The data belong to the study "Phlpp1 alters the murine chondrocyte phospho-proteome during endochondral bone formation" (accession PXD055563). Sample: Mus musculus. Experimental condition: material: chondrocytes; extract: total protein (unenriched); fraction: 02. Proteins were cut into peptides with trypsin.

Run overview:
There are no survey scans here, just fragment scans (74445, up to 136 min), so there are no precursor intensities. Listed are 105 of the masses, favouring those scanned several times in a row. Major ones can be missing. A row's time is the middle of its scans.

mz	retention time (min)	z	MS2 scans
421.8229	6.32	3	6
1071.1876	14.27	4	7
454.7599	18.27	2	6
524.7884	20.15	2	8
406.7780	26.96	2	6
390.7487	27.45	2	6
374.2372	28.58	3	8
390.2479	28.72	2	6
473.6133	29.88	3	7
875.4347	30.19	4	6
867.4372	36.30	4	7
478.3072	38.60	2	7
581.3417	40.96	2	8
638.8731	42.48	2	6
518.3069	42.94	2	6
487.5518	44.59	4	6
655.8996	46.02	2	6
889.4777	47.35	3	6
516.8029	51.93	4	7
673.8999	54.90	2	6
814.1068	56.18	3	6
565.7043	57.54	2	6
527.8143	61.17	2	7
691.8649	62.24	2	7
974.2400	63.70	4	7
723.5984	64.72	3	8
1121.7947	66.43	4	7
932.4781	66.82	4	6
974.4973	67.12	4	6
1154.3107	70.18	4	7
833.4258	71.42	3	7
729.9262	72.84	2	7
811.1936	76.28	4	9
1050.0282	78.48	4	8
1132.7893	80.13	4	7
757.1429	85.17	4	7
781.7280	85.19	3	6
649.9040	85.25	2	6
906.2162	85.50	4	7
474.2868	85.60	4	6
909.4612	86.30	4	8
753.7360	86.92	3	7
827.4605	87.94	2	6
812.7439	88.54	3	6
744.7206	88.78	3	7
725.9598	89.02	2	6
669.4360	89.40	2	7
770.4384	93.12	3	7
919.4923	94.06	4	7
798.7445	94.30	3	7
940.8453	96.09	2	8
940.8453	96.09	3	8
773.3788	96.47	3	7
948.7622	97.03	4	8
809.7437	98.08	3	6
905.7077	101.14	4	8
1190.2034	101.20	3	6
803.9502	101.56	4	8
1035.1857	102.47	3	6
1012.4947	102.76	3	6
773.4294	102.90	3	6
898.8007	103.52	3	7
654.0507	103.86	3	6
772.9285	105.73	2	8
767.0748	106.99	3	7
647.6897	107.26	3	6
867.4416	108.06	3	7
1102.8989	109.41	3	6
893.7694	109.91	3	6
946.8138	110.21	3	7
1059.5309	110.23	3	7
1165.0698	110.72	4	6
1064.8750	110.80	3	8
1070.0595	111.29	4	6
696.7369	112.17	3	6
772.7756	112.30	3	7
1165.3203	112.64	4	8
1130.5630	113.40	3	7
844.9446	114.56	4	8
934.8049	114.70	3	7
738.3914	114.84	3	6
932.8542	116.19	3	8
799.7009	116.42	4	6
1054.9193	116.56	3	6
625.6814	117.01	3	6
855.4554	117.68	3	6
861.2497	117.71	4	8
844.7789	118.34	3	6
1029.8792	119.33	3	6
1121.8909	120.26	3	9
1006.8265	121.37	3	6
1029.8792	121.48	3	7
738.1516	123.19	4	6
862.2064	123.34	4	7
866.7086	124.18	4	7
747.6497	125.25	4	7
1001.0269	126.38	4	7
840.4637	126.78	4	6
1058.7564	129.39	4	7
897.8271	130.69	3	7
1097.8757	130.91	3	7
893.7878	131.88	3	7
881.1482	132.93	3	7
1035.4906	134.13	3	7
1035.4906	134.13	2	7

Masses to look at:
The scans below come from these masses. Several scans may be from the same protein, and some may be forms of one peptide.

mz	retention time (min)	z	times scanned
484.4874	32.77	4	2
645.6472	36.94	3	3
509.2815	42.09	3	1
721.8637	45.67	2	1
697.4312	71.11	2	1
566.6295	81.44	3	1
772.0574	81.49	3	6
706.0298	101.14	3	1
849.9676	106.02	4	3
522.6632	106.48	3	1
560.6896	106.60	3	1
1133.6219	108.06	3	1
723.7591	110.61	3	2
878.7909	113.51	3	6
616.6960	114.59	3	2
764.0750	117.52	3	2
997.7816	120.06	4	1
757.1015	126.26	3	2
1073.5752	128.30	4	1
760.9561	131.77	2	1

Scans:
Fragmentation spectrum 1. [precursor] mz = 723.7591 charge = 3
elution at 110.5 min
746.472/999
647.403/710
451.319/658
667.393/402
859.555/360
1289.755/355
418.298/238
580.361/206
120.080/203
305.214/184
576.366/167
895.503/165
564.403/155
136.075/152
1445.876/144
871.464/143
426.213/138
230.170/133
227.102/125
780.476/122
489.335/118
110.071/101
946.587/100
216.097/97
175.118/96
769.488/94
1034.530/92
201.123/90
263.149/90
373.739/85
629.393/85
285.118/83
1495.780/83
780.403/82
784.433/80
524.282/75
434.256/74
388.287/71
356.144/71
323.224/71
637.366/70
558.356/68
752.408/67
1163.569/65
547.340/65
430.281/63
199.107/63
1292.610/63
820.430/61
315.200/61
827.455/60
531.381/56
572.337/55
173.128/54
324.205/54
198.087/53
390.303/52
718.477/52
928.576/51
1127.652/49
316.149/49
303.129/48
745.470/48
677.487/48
Identified fragments:
y1: 451.32
y2: 580.36
y3: 667.39
y4: 780.48
y5: 895.50
b1: 418.30
b2: 489.34
b3: 576.37
b4: 647.40
b5: 746.47
b6: 859.56
b7: 946.59
b3-H2O: 558.36
b4-H2O: 629.39
b7-H2O: 928.58
a1: 390.30
a5: 718.48
internal LS-CO: 173.13
internal SQ-H2O: 198.09
internal LS: 201.12
internal SQ: 216.10
internal SQS-H2O: 285.12
internal SQS: 303.13
internal SLD: 316.15
tag ion: 305.21
Assignment: (+304.21)-LASAVLSQSLDLSEK(+304.21)
Posterior probability: 0.99
Other contenders: nothing close
Protein: Unconventional myosin-IXb (Myo9b, Q9QY06)

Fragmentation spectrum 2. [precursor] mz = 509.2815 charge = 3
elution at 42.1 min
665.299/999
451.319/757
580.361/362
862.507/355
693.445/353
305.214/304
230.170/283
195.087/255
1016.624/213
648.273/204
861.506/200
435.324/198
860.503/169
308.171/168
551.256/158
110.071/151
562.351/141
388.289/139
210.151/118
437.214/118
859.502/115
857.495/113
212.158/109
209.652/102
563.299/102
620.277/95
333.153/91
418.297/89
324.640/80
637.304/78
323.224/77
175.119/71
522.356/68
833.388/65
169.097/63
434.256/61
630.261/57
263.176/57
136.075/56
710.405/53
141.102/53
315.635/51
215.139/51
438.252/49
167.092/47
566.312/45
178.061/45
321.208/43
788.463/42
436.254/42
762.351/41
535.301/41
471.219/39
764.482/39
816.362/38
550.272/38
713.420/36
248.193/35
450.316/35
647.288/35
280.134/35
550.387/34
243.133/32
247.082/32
Identified fragments:
y1: 451.32
y2: 580.36
y3: 693.45
y4: 764.48
b2: 195.09
b3: 308.17
b4: 437.21
b5: 551.26
b6: 665.30
b6^2: 333.15
b7: 762.35
b8: 833.39
y2-H2O: 562.35
b6-H2O: 647.29
b6-NH3: 648.27
b6-NH3^2: 324.64
b8-NH3: 816.36
a2: 167.09
a6: 637.30
internal PA-CO: 141.10
internal PA: 169.10
internal LE-CO: 215.14
internal LE: 243.13
internal LENN: 471.22
immonium H: 110.07
tag ion: 305.21
Assignment: GHLENNPALEK(+304.21)
Posterior probability: 0.99
Other contenders: nothing close
Protein: Large ribosomal subunit protein uL10 (Rplp0, P14869)

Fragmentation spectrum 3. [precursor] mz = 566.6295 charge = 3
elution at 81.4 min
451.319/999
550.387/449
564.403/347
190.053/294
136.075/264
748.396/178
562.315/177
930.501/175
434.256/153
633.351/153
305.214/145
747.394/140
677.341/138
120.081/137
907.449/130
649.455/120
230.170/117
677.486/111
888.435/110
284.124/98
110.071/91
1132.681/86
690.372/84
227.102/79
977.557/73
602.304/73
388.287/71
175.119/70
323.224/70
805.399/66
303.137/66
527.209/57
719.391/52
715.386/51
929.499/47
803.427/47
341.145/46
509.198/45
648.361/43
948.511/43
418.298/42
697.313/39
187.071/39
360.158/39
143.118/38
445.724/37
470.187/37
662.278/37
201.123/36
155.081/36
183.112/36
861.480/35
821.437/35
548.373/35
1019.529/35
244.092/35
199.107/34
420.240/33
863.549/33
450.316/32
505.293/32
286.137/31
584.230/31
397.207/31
Identified fragments:
y1: 451.32
y2: 550.39
y3: 649.46
b1: 190.05
b2: 303.14
b3: 360.16
internal EGG: 244.09
internal GPE: 284.12
internal GPEG: 341.15
internal LGPE: 397.21
internal PEGGE: 470.19
internal PEGGEG: 527.21
immonium Y: 136.08
tag ion: 305.21
Assignment: (+42.01)-M(+15.99)LGPEGGEGYVVK(+304.21)
Posterior probability: 0.99
Other contenders: nothing close
Protein: Heterogeneous nuclear ribonucleoprotein F (Hnrnpf, Q9Z2X1)

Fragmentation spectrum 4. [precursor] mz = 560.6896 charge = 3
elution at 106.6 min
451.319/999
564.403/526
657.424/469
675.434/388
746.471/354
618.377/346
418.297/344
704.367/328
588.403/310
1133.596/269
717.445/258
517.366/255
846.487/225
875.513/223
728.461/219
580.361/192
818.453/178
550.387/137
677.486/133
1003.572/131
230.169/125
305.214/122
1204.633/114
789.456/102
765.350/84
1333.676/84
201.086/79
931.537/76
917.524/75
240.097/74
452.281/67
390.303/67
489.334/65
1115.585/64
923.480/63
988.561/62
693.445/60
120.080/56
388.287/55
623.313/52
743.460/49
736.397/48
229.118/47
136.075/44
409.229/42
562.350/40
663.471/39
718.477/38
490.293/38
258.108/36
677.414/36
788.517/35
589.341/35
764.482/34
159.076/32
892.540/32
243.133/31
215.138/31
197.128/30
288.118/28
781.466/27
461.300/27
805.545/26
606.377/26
Identified fragments:
y1: 451.32
y2: 564.40
y3: 677.49
y4: 805.55
b1: 418.30
b2: 517.37
b3: 588.40
b4: 675.43
b5: 746.47
b6: 875.51
b7: 1003.57
y4-NH3: 788.52
b4-H2O: 657.42
b5-H2O: 728.46
a1: 390.30
a5: 718.48
internal AS: 159.08
internal AE: 201.09
internal EQ-H2O: 240.10
internal EQ: 258.11
internal SAE: 288.12
tag ion: 305.21
Assignment: (+304.21)-LVASAEQLLK(+304.21)
Posterior probability: 0.99
Other contenders: nothing close
Protein: Dipeptidyl peptidase 3 (Dpp3, Q99KK7)
Another precursor seems to contribute: (+304.21)-LAEVEAALEK(+304.21), 3+, precursor 561.01. Ions: b2 489.33, y2 580.36, b3 618.38, y3 693.45, b4 717.45, y4 764.48, b5 846.49, b6 917.52, b7 988.56

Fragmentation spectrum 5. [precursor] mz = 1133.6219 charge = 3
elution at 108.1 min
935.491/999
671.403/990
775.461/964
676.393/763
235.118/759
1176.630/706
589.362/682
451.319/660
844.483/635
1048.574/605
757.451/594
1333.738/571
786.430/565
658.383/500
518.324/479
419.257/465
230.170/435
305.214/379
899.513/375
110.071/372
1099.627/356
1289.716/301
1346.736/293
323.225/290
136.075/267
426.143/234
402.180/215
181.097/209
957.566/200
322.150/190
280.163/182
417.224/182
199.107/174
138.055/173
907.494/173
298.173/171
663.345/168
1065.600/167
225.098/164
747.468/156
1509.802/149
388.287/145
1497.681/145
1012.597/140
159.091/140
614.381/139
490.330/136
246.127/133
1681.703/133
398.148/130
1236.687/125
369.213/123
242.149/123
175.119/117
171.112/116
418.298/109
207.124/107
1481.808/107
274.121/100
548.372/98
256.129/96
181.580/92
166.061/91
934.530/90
Identified fragments:
y1: 451.32
y2: 614.38
y3: 671.40
y4: 786.43
y5: 899.51
y6: 1012.60
y7: 1099.63
y8: 1236.69
y9: 1333.74
b1: 419.26
b2: 518.32
b3: 589.36
b4: 676.39
b5: 775.46
b6: 935.49
b7: 1048.57
b8: 1176.63
b9: 1289.72
b10: 1346.74
b11: 1509.80
b4-H2O: 658.38
b5-H2O: 757.45
a2: 490.33
a5: 747.47
a6: 907.49
a11: 1481.81
internal VA: 171.11
internal PT-H2O: 181.10
internal PT: 199.11
internal PH-CO: 207.12
internal HS: 225.10
internal PH: 235.12
internal LQ: 242.15
internal C(+57.02)L-CO: 246.13
internal C(+57.02)L: 274.12
internal PTV-H2O: 280.16
internal PTV: 298.17
internal PHS: 322.15
internal PTVA: 369.21
internal C(+57.02)LQ: 402.18
internal PHSIIN(+0.98): 663.35
immonium H: 110.07
immonium Y: 136.08
tag ion: 305.21
Assignment: (+304.21)-NVASVC(+57.02)LQIGYPTVASVPHSIIN(+0.98)GYK(+304.21) selected as M+2
Posterior probability: 0.90
Other contenders: nothing close
Protein: Large ribosomal subunit protein uL10 (Rplp0, P14869)

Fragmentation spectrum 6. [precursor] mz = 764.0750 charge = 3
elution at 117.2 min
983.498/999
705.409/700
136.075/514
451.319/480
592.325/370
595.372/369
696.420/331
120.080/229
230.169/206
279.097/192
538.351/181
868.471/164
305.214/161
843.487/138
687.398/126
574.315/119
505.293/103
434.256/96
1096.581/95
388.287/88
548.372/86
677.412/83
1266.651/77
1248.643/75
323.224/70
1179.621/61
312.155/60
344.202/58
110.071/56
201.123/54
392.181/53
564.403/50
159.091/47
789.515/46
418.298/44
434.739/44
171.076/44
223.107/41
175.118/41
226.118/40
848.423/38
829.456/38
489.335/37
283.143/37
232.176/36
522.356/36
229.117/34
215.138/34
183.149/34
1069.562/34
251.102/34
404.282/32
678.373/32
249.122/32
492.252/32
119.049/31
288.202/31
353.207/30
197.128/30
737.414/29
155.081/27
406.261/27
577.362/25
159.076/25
Identified fragments:
y1: 451.32
y2: 538.35
y3: 595.37
y4: 696.42
y5: 843.49
b1: 434.26
b2: 505.29
b3: 592.33
b4: 705.41
b5: 868.47
b6: 983.50
b7: 1096.58
y3-H2O: 577.36
b3-H2O: 574.32
b4-H2O: 687.40
b8-H2O: 1179.62
b9-H2O: 1266.65
a1: 406.26
a4: 677.41
internal AS: 159.08
internal LT-H2O: 197.13
internal SI: 201.12
internal LT: 215.14
internal SY-CO: 223.11
internal DL: 229.12
internal FT: 249.12
internal SY: 251.10
internal YD: 279.10
internal IYD: 392.18
immonium F: 120.08
immonium Y: 136.08
tag ion: 305.21
Assignment: (+304.21)-EASIYDLTSYFTGSK(+304.21)
Posterior probability: 0.99
Other contenders: nothing close
Protein: Caspase-8 (Casp8, O89110)

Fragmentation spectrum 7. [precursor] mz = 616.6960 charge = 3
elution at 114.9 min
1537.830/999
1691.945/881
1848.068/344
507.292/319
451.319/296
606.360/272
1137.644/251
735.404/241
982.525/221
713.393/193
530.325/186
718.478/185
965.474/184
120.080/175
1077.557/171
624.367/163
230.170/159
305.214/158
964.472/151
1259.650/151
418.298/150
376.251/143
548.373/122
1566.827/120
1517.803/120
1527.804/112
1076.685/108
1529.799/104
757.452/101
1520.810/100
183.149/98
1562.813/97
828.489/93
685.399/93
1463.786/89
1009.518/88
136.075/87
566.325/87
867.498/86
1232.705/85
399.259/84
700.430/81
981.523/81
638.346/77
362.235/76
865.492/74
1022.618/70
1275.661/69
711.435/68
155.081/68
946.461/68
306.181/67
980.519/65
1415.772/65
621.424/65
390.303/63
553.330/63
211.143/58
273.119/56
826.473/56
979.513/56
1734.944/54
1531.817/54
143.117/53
Identified fragments: no assignments
Assignment: not identified

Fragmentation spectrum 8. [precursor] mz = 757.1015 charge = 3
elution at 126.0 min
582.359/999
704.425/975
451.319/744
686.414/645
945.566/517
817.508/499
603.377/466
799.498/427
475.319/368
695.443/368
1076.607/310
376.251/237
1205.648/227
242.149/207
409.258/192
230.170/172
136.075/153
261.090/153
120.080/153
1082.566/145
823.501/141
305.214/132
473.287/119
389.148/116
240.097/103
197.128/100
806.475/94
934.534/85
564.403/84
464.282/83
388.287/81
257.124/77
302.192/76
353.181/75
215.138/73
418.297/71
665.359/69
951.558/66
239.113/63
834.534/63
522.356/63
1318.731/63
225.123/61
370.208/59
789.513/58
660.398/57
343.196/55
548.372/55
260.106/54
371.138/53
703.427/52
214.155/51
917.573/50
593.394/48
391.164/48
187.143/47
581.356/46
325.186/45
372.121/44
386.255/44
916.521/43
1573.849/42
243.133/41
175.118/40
Identified fragments:
y1: 451.32
y2: 582.36
y3: 695.44
y4: 823.50
y5: 951.56
b1: 376.25
b2: 475.32
b3: 603.38
b4: 704.43
b5: 817.51
b6: 945.57
b7: 1076.61
b8: 1205.65
b9: 1318.73
y4-NH3: 806.48
y5-NH3: 934.53
b4-H2O: 686.41
b5-H2O: 799.50
a5: 789.51
a6: 917.57
internal TL-CO: 187.14
internal TL-H2O: 197.13
internal LQ-CO: 214.16
internal TL: 215.14
internal EL-H2O: 225.12
internal LQ: 242.15
internal EL: 243.13
internal QQ: 257.12
internal QM: 260.11
internal ME: 261.09
internal QTL-H2O: 325.19
internal QTL: 343.20
internal LQQ: 370.21
internal QME-H2O: 371.14
internal QME: 389.15
tag ion: 305.21
Assignment: (+304.21)-AVQTLQMELQQIMK(+304.21)
Posterior probability: 0.99
Other contenders: nothing close
Protein: Glutamine--fructose-6-phosphate aminotransferase [isomerizing] 1 (Gfpt1, P47856)

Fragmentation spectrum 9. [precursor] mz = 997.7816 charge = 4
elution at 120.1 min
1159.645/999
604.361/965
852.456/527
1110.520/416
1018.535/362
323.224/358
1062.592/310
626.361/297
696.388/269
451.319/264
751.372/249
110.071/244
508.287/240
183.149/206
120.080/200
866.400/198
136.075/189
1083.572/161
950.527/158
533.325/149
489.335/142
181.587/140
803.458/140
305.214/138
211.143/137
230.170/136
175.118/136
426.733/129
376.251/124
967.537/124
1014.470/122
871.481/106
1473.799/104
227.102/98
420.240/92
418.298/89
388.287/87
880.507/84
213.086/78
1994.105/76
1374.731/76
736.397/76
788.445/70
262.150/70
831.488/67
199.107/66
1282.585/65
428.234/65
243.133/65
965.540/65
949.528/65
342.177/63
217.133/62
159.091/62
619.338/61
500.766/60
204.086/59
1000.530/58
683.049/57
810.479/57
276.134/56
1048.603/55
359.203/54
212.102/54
Identified fragments:
y1: 175.12
y2: 262.15
y3: 359.20
y6: 626.36
y8: 852.46
y8^2: 426.73
y9: 965.54
y10: 1062.59
y11: 1159.65
y14: 1374.73
y15: 1473.80
b1: 376.25
b2: 489.34
b3: 604.36
b5: 788.45
b7: 1018.54
y3-NH3: 342.18
b6-H2O: 871.48
b7-H2O: 1000.53
internal PL-CO: 183.15
internal EP-CO: 199.11
internal PL: 211.14
internal DP: 213.09
internal EP: 227.10
internal LE: 243.13
internal FQ: 276.13
immonium H: 110.07
immonium F: 120.08
immonium Y: 136.08
tag ion: 305.21
Assignment: (+304.21)-ALDPSTEPLIFQQLEIDHYVGSAPPLPEGPLPSR
Posterior probability: 0.90
Other contenders: nothing close
Protein: DNA polymerase delta catalytic subunit (Pold1, P52431)

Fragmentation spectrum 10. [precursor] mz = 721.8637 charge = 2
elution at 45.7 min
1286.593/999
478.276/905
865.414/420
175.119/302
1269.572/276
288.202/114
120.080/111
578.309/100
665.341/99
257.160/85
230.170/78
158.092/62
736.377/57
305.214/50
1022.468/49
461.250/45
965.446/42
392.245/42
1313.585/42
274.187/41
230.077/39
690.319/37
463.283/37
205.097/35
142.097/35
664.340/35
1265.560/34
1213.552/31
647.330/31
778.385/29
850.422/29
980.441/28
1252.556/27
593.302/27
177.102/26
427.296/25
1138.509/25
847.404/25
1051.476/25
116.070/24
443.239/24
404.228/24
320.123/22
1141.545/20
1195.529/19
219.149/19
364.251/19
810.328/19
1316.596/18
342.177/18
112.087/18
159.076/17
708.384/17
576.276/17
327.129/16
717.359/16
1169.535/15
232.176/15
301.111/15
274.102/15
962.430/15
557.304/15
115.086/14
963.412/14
Identified fragments:
y1: 175.12
y2: 274.19
y4: 478.28
y5: 593.30
y7: 778.39
y8: 865.41
y9: 980.44
y10: 1051.48
b1: 392.25
b2: 463.28
b3: 578.31
b4: 665.34
b5: 736.38
b6: 850.42
b7: 965.45
b8: 1022.47
b9: 1169.54
y1-NH3: 158.09
y2-NH3: 257.16
y3-NH3: 404.23
y4-NH3: 461.25
y5-NH3: 576.28
y6-NH3: 690.32
y8-H2O: 847.40
y9-H2O: 962.43
y9-NH3: 963.41
b4-H2O: 647.33
a1: 364.25
a5: 708.38
a9: 1141.55
internal SA: 159.08
internal GF-CO: 177.10
internal GF: 205.10
internal ND: 230.08
internal ADS: 274.10
internal AND: 301.11
internal DGF: 320.12
immonium R-NH3: 112.09
immonium F: 120.08
tag ion: 305.21
Assignment: (+304.21)-SADSANDGFVR
Posterior probability: 0.99
Other contenders: nothing close
Protein: Heterogeneous nuclear ribonucleoprotein F (Hnrnpf, Q9Z2X1)

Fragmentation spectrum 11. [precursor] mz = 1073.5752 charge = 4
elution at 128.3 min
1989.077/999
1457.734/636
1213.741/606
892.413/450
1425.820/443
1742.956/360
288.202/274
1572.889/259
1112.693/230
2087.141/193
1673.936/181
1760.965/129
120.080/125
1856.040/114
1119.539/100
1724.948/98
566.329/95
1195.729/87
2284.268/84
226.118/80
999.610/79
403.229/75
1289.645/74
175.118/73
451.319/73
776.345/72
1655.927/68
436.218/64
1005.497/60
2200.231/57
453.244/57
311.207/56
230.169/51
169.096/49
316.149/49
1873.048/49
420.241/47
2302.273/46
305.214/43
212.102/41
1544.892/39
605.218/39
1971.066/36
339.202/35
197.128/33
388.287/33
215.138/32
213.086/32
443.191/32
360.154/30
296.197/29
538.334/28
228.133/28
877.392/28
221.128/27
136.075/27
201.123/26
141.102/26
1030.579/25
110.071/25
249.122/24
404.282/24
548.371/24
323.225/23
Identified fragments:
y1: 175.12
y2: 288.20
y3: 403.23
y7: 892.41
y8: 1005.50
y9: 1119.54
y11: 1289.65
y13: 1457.73
b1: 420.24
b3: 999.61
b4: 1112.69
b5: 1213.74
b7: 1425.82
b8: 1572.89
b9: 1673.94
b10: 1760.97
b12: 1989.08
b15: 2302.27
b5-H2O: 1195.73
b9-H2O: 1655.93
b10-H2O: 1742.96
b11-H2O: 1856.04
b12-H2O: 1971.07
b15-H2O: 2284.27
a8: 1544.89
internal PA-CO: 141.10
internal PA: 169.10
internal LT-H2O: 197.13
internal SL: 201.12
internal PN: 212.10
internal PD: 213.09
internal LT: 215.14
internal FT-CO: 221.13
internal PAG: 226.12
internal IN: 228.13
internal FT: 249.12
internal SLD: 316.15
internal GIPA: 339.20
internal PDF: 360.15
internal PAGIN: 453.24
internal PAGINI: 566.33
internal PNYDD: 605.22
immonium F: 120.08
immonium Y: 136.08
tag ion: 305.21
Assignment: (+304.21)-DK(+304.21)FLTPDFTSLDVLTFAGSGIPAGINIPNYDDLR
Posterior probability: 0.99
Other contenders: nothing close
Protein: Dipeptidyl peptidase 3 (Dpp3, Q99KK7)

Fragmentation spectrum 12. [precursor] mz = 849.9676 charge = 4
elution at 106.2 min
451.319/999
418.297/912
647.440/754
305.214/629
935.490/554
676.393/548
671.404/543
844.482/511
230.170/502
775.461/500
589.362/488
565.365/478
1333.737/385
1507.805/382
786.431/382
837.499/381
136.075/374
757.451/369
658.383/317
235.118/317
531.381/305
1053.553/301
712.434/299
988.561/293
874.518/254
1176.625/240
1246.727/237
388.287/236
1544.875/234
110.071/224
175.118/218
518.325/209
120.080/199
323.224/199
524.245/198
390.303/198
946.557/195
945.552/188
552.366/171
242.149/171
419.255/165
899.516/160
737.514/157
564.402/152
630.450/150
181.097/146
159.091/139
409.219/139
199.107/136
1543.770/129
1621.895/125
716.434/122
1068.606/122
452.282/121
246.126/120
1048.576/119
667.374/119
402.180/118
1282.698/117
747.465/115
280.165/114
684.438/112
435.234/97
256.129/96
Identified fragments:
y1: 451.32
y3: 671.40
y4: 786.43
y5: 899.52
y9: 1333.74
y9^2: 667.37
b1: 419.26
b2: 518.33
b3: 589.36
b4: 676.39
b5: 775.46
b6: 935.49
b7: 1048.58
b8: 1176.63
b4-H2O: 658.38
b5-H2O: 757.45
a5: 747.47
internal C(+57.02)LQ: 402.18
internal PHSI: 435.23
immonium H: 110.07
immonium Y: 136.08
tag ion: 305.21
Assignment: (+304.21)-NVASVC(+57.02)LQIGYPTVASVPHSIIN(+0.98)GYK(+304.21)
Posterior probability: 0.99
Other contenders: nothing close
Protein: Large ribosomal subunit protein uL10 (Rplp0, P14869)

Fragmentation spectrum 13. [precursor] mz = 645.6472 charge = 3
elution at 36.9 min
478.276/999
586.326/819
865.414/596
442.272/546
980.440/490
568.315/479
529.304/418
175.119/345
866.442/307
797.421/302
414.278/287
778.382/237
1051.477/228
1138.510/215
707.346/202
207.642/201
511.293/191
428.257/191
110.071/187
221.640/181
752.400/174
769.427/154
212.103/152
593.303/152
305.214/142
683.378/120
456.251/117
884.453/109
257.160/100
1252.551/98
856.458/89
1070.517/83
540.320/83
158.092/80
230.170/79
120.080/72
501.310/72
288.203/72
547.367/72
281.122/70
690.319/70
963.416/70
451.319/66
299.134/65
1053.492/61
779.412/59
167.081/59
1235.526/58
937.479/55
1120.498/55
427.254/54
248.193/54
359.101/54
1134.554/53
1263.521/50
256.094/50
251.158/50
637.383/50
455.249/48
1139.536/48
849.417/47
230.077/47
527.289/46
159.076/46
Compared with scan 10, the neutral mass is about 492.21 Da heavier. Recurring here: that scan's y1, y4, y5, y7, y8, y9 and y10. Shifted by that mass: scan 10's b1 to 884.45 (b6 here), b3 to 1070.52 (b8 here).
Identified fragments:
y1: 175.12
y4: 478.28
y5: 593.30
y6: 707.35
y7: 778.38
y8: 865.41
y9: 980.44
y10: 1051.48
y11: 1138.51
y12: 1252.55
b1: 442.27
b1^2: 221.64
b2: 529.30
b3: 586.33
b4: 683.38
b5: 797.42
b6: 884.45
b8: 1070.52
y1-NH3: 158.09
y2-NH3: 257.16
y6-NH3: 690.32
y9-NH3: 963.42
y11-H2O: 1120.50
y12-NH3: 1235.53
b2-H2O: 511.29
b3-H2O: 568.32
b5-H2O: 779.41
b6-H2O: 866.44
b7-H2O: 937.48
b8-NH3: 1053.49
b9-H2O: 1139.54
a1: 414.28
a2: 501.31
a5: 769.43
a6: 856.46
internal SA: 159.08
internal PN: 212.10
internal ND: 230.08
internal PNS-H2O: 281.12
internal PNS: 299.13
immonium H: 110.07
immonium F: 120.08
tag ion: 305.21
Assignment: (+304.21)-HSGPNSADSANDGFVR
Posterior probability: 0.99
Other contenders: nothing close
Protein: Heterogeneous nuclear ribonucleoprotein F (Hnrnpf, Q9Z2X1)

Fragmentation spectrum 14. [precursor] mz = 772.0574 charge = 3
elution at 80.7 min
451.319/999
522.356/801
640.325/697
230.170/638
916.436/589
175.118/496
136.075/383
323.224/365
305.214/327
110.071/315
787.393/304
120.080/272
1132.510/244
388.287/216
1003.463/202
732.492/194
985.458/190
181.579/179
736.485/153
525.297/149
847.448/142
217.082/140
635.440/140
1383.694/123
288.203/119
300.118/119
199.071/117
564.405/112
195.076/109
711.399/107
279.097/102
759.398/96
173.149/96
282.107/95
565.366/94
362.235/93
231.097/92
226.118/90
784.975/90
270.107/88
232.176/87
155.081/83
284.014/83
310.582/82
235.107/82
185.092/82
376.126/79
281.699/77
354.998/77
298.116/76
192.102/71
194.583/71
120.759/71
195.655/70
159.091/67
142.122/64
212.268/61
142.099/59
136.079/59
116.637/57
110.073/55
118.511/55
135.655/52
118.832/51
Identified fragments:
y1: 451.32
y2: 522.36
y3: 635.44
y4: 736.49
b1: 362.24
b2: 525.30
b3: 640.33
b4: 787.39
b5: 916.44
b6: 1003.46
b7: 1132.51
b6-H2O: 985.46
a4: 759.40
internal ES-H2O: 199.07
internal ES: 217.08
internal ET: 231.10
internal YD: 279.10
immonium F: 120.08
immonium Y: 136.08
tag ion: 305.21
Assignment: (+304.21)-GYDFESETDTETIAK(+304.21)
Posterior probability: 0.99
Other contenders: nothing close
Protein: Glutamine--fructose-6-phosphate aminotransferase [isomerizing] 1 (Gfpt1, P47856)

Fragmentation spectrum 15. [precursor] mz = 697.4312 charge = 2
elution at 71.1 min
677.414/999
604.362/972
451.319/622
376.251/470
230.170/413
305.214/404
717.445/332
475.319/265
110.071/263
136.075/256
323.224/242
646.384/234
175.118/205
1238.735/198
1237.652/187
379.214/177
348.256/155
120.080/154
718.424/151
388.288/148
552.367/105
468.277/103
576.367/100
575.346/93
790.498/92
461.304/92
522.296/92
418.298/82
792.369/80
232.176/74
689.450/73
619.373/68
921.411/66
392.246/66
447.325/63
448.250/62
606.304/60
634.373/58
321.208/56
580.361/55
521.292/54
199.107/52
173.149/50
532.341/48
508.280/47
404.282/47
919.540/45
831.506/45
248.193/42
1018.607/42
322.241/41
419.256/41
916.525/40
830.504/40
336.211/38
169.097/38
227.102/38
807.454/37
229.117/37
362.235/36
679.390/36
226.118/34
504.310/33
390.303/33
Identified fragments:
y1: 451.32
y2: 580.36
y3: 677.41
y4: 790.50
y5: 919.54
y6: 1018.61
b1: 376.25
b2: 475.32
b3: 604.36
b4: 717.45
a1: 348.26
a2: 447.33
a3: 576.37
a4: 689.45
internal PE-CO: 199.11
internal PE: 227.10
internal VE: 229.12
tag ion: 305.21
Assignment: (+304.21)-AVELPEK(+304.21)
Posterior probability: 0.95
Other contenders: nothing close
Protein: Unconventional myosin-IXb (Myo9b, Q9QY06) (or a close relative)

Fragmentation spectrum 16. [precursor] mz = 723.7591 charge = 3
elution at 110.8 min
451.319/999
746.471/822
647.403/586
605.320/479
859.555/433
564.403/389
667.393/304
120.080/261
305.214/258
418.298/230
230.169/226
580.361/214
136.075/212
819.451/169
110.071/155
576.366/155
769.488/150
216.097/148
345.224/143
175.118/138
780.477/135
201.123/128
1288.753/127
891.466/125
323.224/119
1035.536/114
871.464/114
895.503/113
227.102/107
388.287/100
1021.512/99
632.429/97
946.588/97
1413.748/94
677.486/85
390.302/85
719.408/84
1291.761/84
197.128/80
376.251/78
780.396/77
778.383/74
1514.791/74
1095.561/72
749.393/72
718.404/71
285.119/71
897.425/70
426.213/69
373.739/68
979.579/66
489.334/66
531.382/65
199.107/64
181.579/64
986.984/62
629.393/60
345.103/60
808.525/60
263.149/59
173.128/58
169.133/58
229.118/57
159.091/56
The same precursor as scan 1 and at about the same time. The peaks in common include that scan's b5, b6, b7, y1, y2, y3, y4 and y5.
Identified fragments:
y1: 451.32
y2: 580.36
y3: 667.39
y4: 780.48
y5: 895.50
b1: 418.30
b2: 489.33
b3: 576.37
b4: 647.40
b5: 746.47
b6: 859.56
b7: 946.59
b4-H2O: 629.39
a1: 390.30
internal LS-CO: 173.13
internal LS: 201.12
internal SQ: 216.10
internal LD: 229.12
tag ion: 305.21
Assignment: (+304.21)-LASAVLSQSLDLSEK(+304.21)
Posterior probability: 0.99
Other contenders: nothing close
Protein: Unconventional myosin-IXb (Myo9b, Q9QY06)

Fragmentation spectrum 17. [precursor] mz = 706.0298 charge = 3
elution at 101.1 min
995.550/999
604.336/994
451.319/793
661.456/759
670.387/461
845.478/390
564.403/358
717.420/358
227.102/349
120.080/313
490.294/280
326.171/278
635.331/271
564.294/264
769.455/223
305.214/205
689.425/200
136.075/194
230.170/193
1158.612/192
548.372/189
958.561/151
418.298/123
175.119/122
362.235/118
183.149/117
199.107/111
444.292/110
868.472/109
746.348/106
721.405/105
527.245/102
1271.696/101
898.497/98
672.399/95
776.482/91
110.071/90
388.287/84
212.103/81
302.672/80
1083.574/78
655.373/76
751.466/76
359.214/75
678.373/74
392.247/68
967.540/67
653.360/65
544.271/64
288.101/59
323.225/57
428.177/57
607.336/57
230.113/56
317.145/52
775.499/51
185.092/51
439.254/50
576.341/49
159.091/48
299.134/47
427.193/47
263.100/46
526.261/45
Identified fragments:
y1: 451.32
y2: 564.40
y3: 661.46
y4: 776.48
b3: 317.15
b5: 544.27
b7: 746.35
b3-H2O: 299.13
b4-H2O: 427.19
b4-NH3: 428.18
b5-H2O: 526.26
b5-NH3: 527.25
internal AAS-H2O: 212.10
internal AAS: 230.11
internal DPL: 326.17
immonium F: 120.08
tag ion: 305.21
Assignment: QSTQVMAASMSAFDPLK(+304.21)
Posterior probability: 0.90
Other contenders: nothing close
Protein: TFG protein (Tfg, Q9Z1A1)

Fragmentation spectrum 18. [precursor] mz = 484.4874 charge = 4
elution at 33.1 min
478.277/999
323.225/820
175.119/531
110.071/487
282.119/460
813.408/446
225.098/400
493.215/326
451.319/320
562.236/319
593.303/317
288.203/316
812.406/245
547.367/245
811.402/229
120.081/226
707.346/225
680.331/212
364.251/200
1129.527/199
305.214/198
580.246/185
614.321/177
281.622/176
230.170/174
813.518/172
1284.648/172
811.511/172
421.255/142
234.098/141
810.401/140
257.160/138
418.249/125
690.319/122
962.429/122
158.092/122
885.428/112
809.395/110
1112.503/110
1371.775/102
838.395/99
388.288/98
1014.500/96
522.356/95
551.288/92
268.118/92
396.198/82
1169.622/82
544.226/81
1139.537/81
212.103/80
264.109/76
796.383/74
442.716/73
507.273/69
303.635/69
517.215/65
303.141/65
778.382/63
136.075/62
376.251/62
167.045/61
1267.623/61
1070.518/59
The same neutral mass as scan 13, in a different charge state, but 4 min earlier. Recurring here: scan 13's b8, y1, y4, y5, y6 and y7.
Identified fragments:
y1: 175.12
y3: 421.26
y4: 478.28
y5: 593.30
y6: 707.35
y7: 778.38
b8: 1070.52
y1-NH3: 158.09
y2-NH3: 257.16
y6-NH3: 690.32
y9-H2O: 962.43
b9-H2O: 1139.54
immonium H: 110.07
immonium F: 120.08
tag ion: 305.21
Assignment: (+304.21)-HSGPNSADSANDGFVR
Posterior probability: 0.90
Other contenders: nothing close
Protein: Heterogeneous nuclear ribonucleoprotein F (Hnrnpf, Q9Z2X1)

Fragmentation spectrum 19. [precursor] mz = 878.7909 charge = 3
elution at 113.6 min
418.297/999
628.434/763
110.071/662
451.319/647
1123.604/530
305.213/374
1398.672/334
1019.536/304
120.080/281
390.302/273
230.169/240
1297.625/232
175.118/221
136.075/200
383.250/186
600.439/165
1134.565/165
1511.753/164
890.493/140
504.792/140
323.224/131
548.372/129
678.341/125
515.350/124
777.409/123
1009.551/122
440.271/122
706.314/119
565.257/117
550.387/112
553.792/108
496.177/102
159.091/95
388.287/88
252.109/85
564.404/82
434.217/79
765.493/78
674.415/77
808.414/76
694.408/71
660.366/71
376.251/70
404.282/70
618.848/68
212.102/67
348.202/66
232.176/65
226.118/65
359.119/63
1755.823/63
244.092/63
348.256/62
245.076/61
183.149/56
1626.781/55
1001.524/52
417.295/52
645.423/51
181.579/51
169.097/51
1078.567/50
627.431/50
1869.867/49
Identified fragments:
y1: 175.12
y3: 434.22
y4: 565.26
y5: 678.34
y6: 777.41
y7: 890.49
y8: 1019.54
y9: 1134.57
y10: 1297.63
y11: 1398.67
y12: 1511.75
y13: 1626.78
y14: 1755.82
y15: 1869.87
b1: 418.30
b2: 515.35
b3: 628.43
b4: 765.49
b4^2: 383.25
b5^2: 440.27
b6^2: 504.79
b7: 1123.60
b8^2: 618.85
b11^2: 808.41
y8-H2O: 1001.52
b7-NH3^2: 553.79
b9-H2O^2: 660.37
a1: 390.30
a3: 600.44
internal NE: 244.09
internal ED: 245.08
internal HN: 252.11
internal PIH: 348.20
internal NED: 359.12
internal HNED: 496.18
internal PIHNED: 706.31
immonium H: 110.07
immonium Y: 136.08
tag ion: 305.21
Assignment: (+304.21)-IPIHNEDITYDELVLMMQR
Posterior probability: 0.99
Other contenders: nothing close
Protein: TFG protein (Tfg, Q9Z1A1)

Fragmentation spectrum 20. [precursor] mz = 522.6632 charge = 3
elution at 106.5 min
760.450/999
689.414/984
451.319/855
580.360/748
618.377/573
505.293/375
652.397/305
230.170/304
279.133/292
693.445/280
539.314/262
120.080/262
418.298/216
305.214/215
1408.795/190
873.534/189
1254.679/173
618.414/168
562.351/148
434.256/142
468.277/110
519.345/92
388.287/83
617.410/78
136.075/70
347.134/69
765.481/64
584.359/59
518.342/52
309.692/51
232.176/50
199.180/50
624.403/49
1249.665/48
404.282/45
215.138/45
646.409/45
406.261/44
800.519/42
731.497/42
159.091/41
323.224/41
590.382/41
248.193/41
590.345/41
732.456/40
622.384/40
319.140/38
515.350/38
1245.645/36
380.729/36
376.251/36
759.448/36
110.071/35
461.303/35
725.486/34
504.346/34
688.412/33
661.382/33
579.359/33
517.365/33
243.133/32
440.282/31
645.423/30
Identified fragments:
y1: 451.32
y2: 580.36
y3: 693.45
b1: 434.26
b2: 505.29
b3: 618.38
b4: 689.41
b5: 760.45
b6: 873.53
y2-H2O: 562.35
a1: 406.26
a3: 590.38
a5: 732.46
internal LE-CO: 215.14
internal LE: 243.13
tag ion: 305.21
Assignment: (+304.21)-EAIAALLEK(+304.21)
Posterior probability: 0.99
Other contenders: nothing close
Protein: Unconventional myosin-IXb (Myo9b, Q9QY06)

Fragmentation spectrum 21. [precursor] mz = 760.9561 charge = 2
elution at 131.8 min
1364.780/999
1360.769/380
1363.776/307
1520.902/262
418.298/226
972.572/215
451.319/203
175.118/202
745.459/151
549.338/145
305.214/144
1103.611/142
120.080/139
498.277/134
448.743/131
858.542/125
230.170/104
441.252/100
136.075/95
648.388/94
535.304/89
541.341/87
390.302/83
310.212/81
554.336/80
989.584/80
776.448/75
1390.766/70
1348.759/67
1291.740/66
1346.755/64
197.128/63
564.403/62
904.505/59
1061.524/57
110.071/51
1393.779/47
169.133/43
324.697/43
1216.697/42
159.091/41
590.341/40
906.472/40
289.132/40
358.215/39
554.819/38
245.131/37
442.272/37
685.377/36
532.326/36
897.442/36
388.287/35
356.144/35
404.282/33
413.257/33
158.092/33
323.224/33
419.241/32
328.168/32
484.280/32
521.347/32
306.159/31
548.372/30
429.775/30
Identified fragments:
y1: 175.12
y2: 306.16
y3: 419.24
y4: 532.33
y6: 776.45
y8: 972.57
y9: 1103.61
b1: 418.30
b2: 549.34
b4: 745.46
b5: 858.54
b6: 989.58
y1-NH3: 158.09
y2-NH3: 289.13
a1: 390.30
a2: 521.35
prec: 1520.90
internal PVI: 310.21
internal MPV: 328.17
internal IMI: 358.22
internal MPVI: 441.25
internal PVIMI: 554.34
tag ion: 305.21
Assignment: (+304.21)-LMPVIMIIMR
Posterior probability: 0.99
Other contenders: nothing close
Protein: Glutamine--fructose-6-phosphate aminotransferase [isomerizing] 1 (Gfpt1, P47856)

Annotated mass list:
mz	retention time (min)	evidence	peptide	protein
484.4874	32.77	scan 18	(+304.21)-HSGPNSADSANDGFVR	Hnrnpf
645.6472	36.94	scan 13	(+304.21)-HSGPNSADSANDGFVR	Hnrnpf
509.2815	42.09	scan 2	GHLENNPALEK(+304.21)	Rplp0
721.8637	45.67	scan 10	(+304.21)-SADSANDGFVR	Hnrnpf
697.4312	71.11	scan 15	(+304.21)-AVELPEK(+304.21)	Myo9b (or a close relative)
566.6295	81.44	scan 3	(+42.01)-M(+15.99)LGPEGGEGYVVK(+304.21)	Hnrnpf
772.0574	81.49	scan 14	(+304.21)-GYDFESETDTETIAK(+304.21)	Gfpt1
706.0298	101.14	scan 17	QSTQVMAASMSAFDPLK(+304.21)	Tfg
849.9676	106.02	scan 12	(+304.21)-NVASVC(+57.02)LQIGYPTVASVPHSIIN(+0.98)GYK(+304.21)	Rplp0
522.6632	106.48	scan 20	(+304.21)-EAIAALLEK(+304.21)	Myo9b
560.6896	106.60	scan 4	(+304.21)-LVASAEQLLK(+304.21)	Dpp3
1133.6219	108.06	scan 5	(+304.21)-NVASVC(+57.02)LQIGYPTVASVPHSIIN(+0.98)GYK(+304.21) selected as M+2	Rplp0
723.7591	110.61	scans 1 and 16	(+304.21)-LASAVLSQSLDLSEK(+304.21)	Myo9b
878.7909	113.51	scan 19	(+304.21)-IPIHNEDITYDELVLMMQR	Tfg
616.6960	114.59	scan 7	no label	-
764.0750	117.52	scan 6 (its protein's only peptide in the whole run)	(+304.21)-EASIYDLTSYFTGSK(+304.21)	Casp8 (rests on one peptide)
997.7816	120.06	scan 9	(+304.21)-ALDPSTEPLIFQQLEIDHYVGSAPPLPEGPLPSR	Pold1
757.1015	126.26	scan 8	(+304.21)-AVQTLQMELQQIMK(+304.21)	Gfpt1
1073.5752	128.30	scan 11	(+304.21)-DK(+304.21)FLTPDFTSLDVLTFAGSGIPAGINIPNYDDLR	Dpp3
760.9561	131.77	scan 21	(+304.21)-LMPVIMIIMR	Gfpt1

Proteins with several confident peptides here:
- Scans 1, 15, 16 and 20: 3 peptides of Unconventional myosin-IXb (Myo9b, Q9QY06). These scans cover residues 915-923, 1294-1308 and 1752-1758 of its 2114 residues. 1 of the peptides could also come from a close relative.
- Scans 2, 5 and 12: 2 peptides of Large ribosomal subunit protein uL10 (Rplp0, P14869). These scans cover residues 67-77 and 221-246 of its 317 residues.
- Scans 3, 10, 13 and 18: 3 peptides of Heterogeneous nuclear ribonucleoprotein F (Hnrnpf, Q9Z2X1). These scans cover residues 2-14 and 99-114 of its 415 residues.
- Scans 4 and 11: 2 peptides of Dipeptidyl peptidase 3 (Dpp3, Q99KK7). These scans cover residues 346-355 and 366-399 of its 738 residues.
- Scans 8, 14 and 21: 3 peptides of Glutamine--fructose-6-phosphate aminotransferase [isomerizing] 1 (Gfpt1, P47856). These scans cover residues 140-154, 321-334 and 602-611 of its 697 residues.
- Scans 17 and 19: 2 peptides of TFG protein (Tfg, Q9Z1A1). These scans cover residues 24-42 and 157-173 of its 397 residues.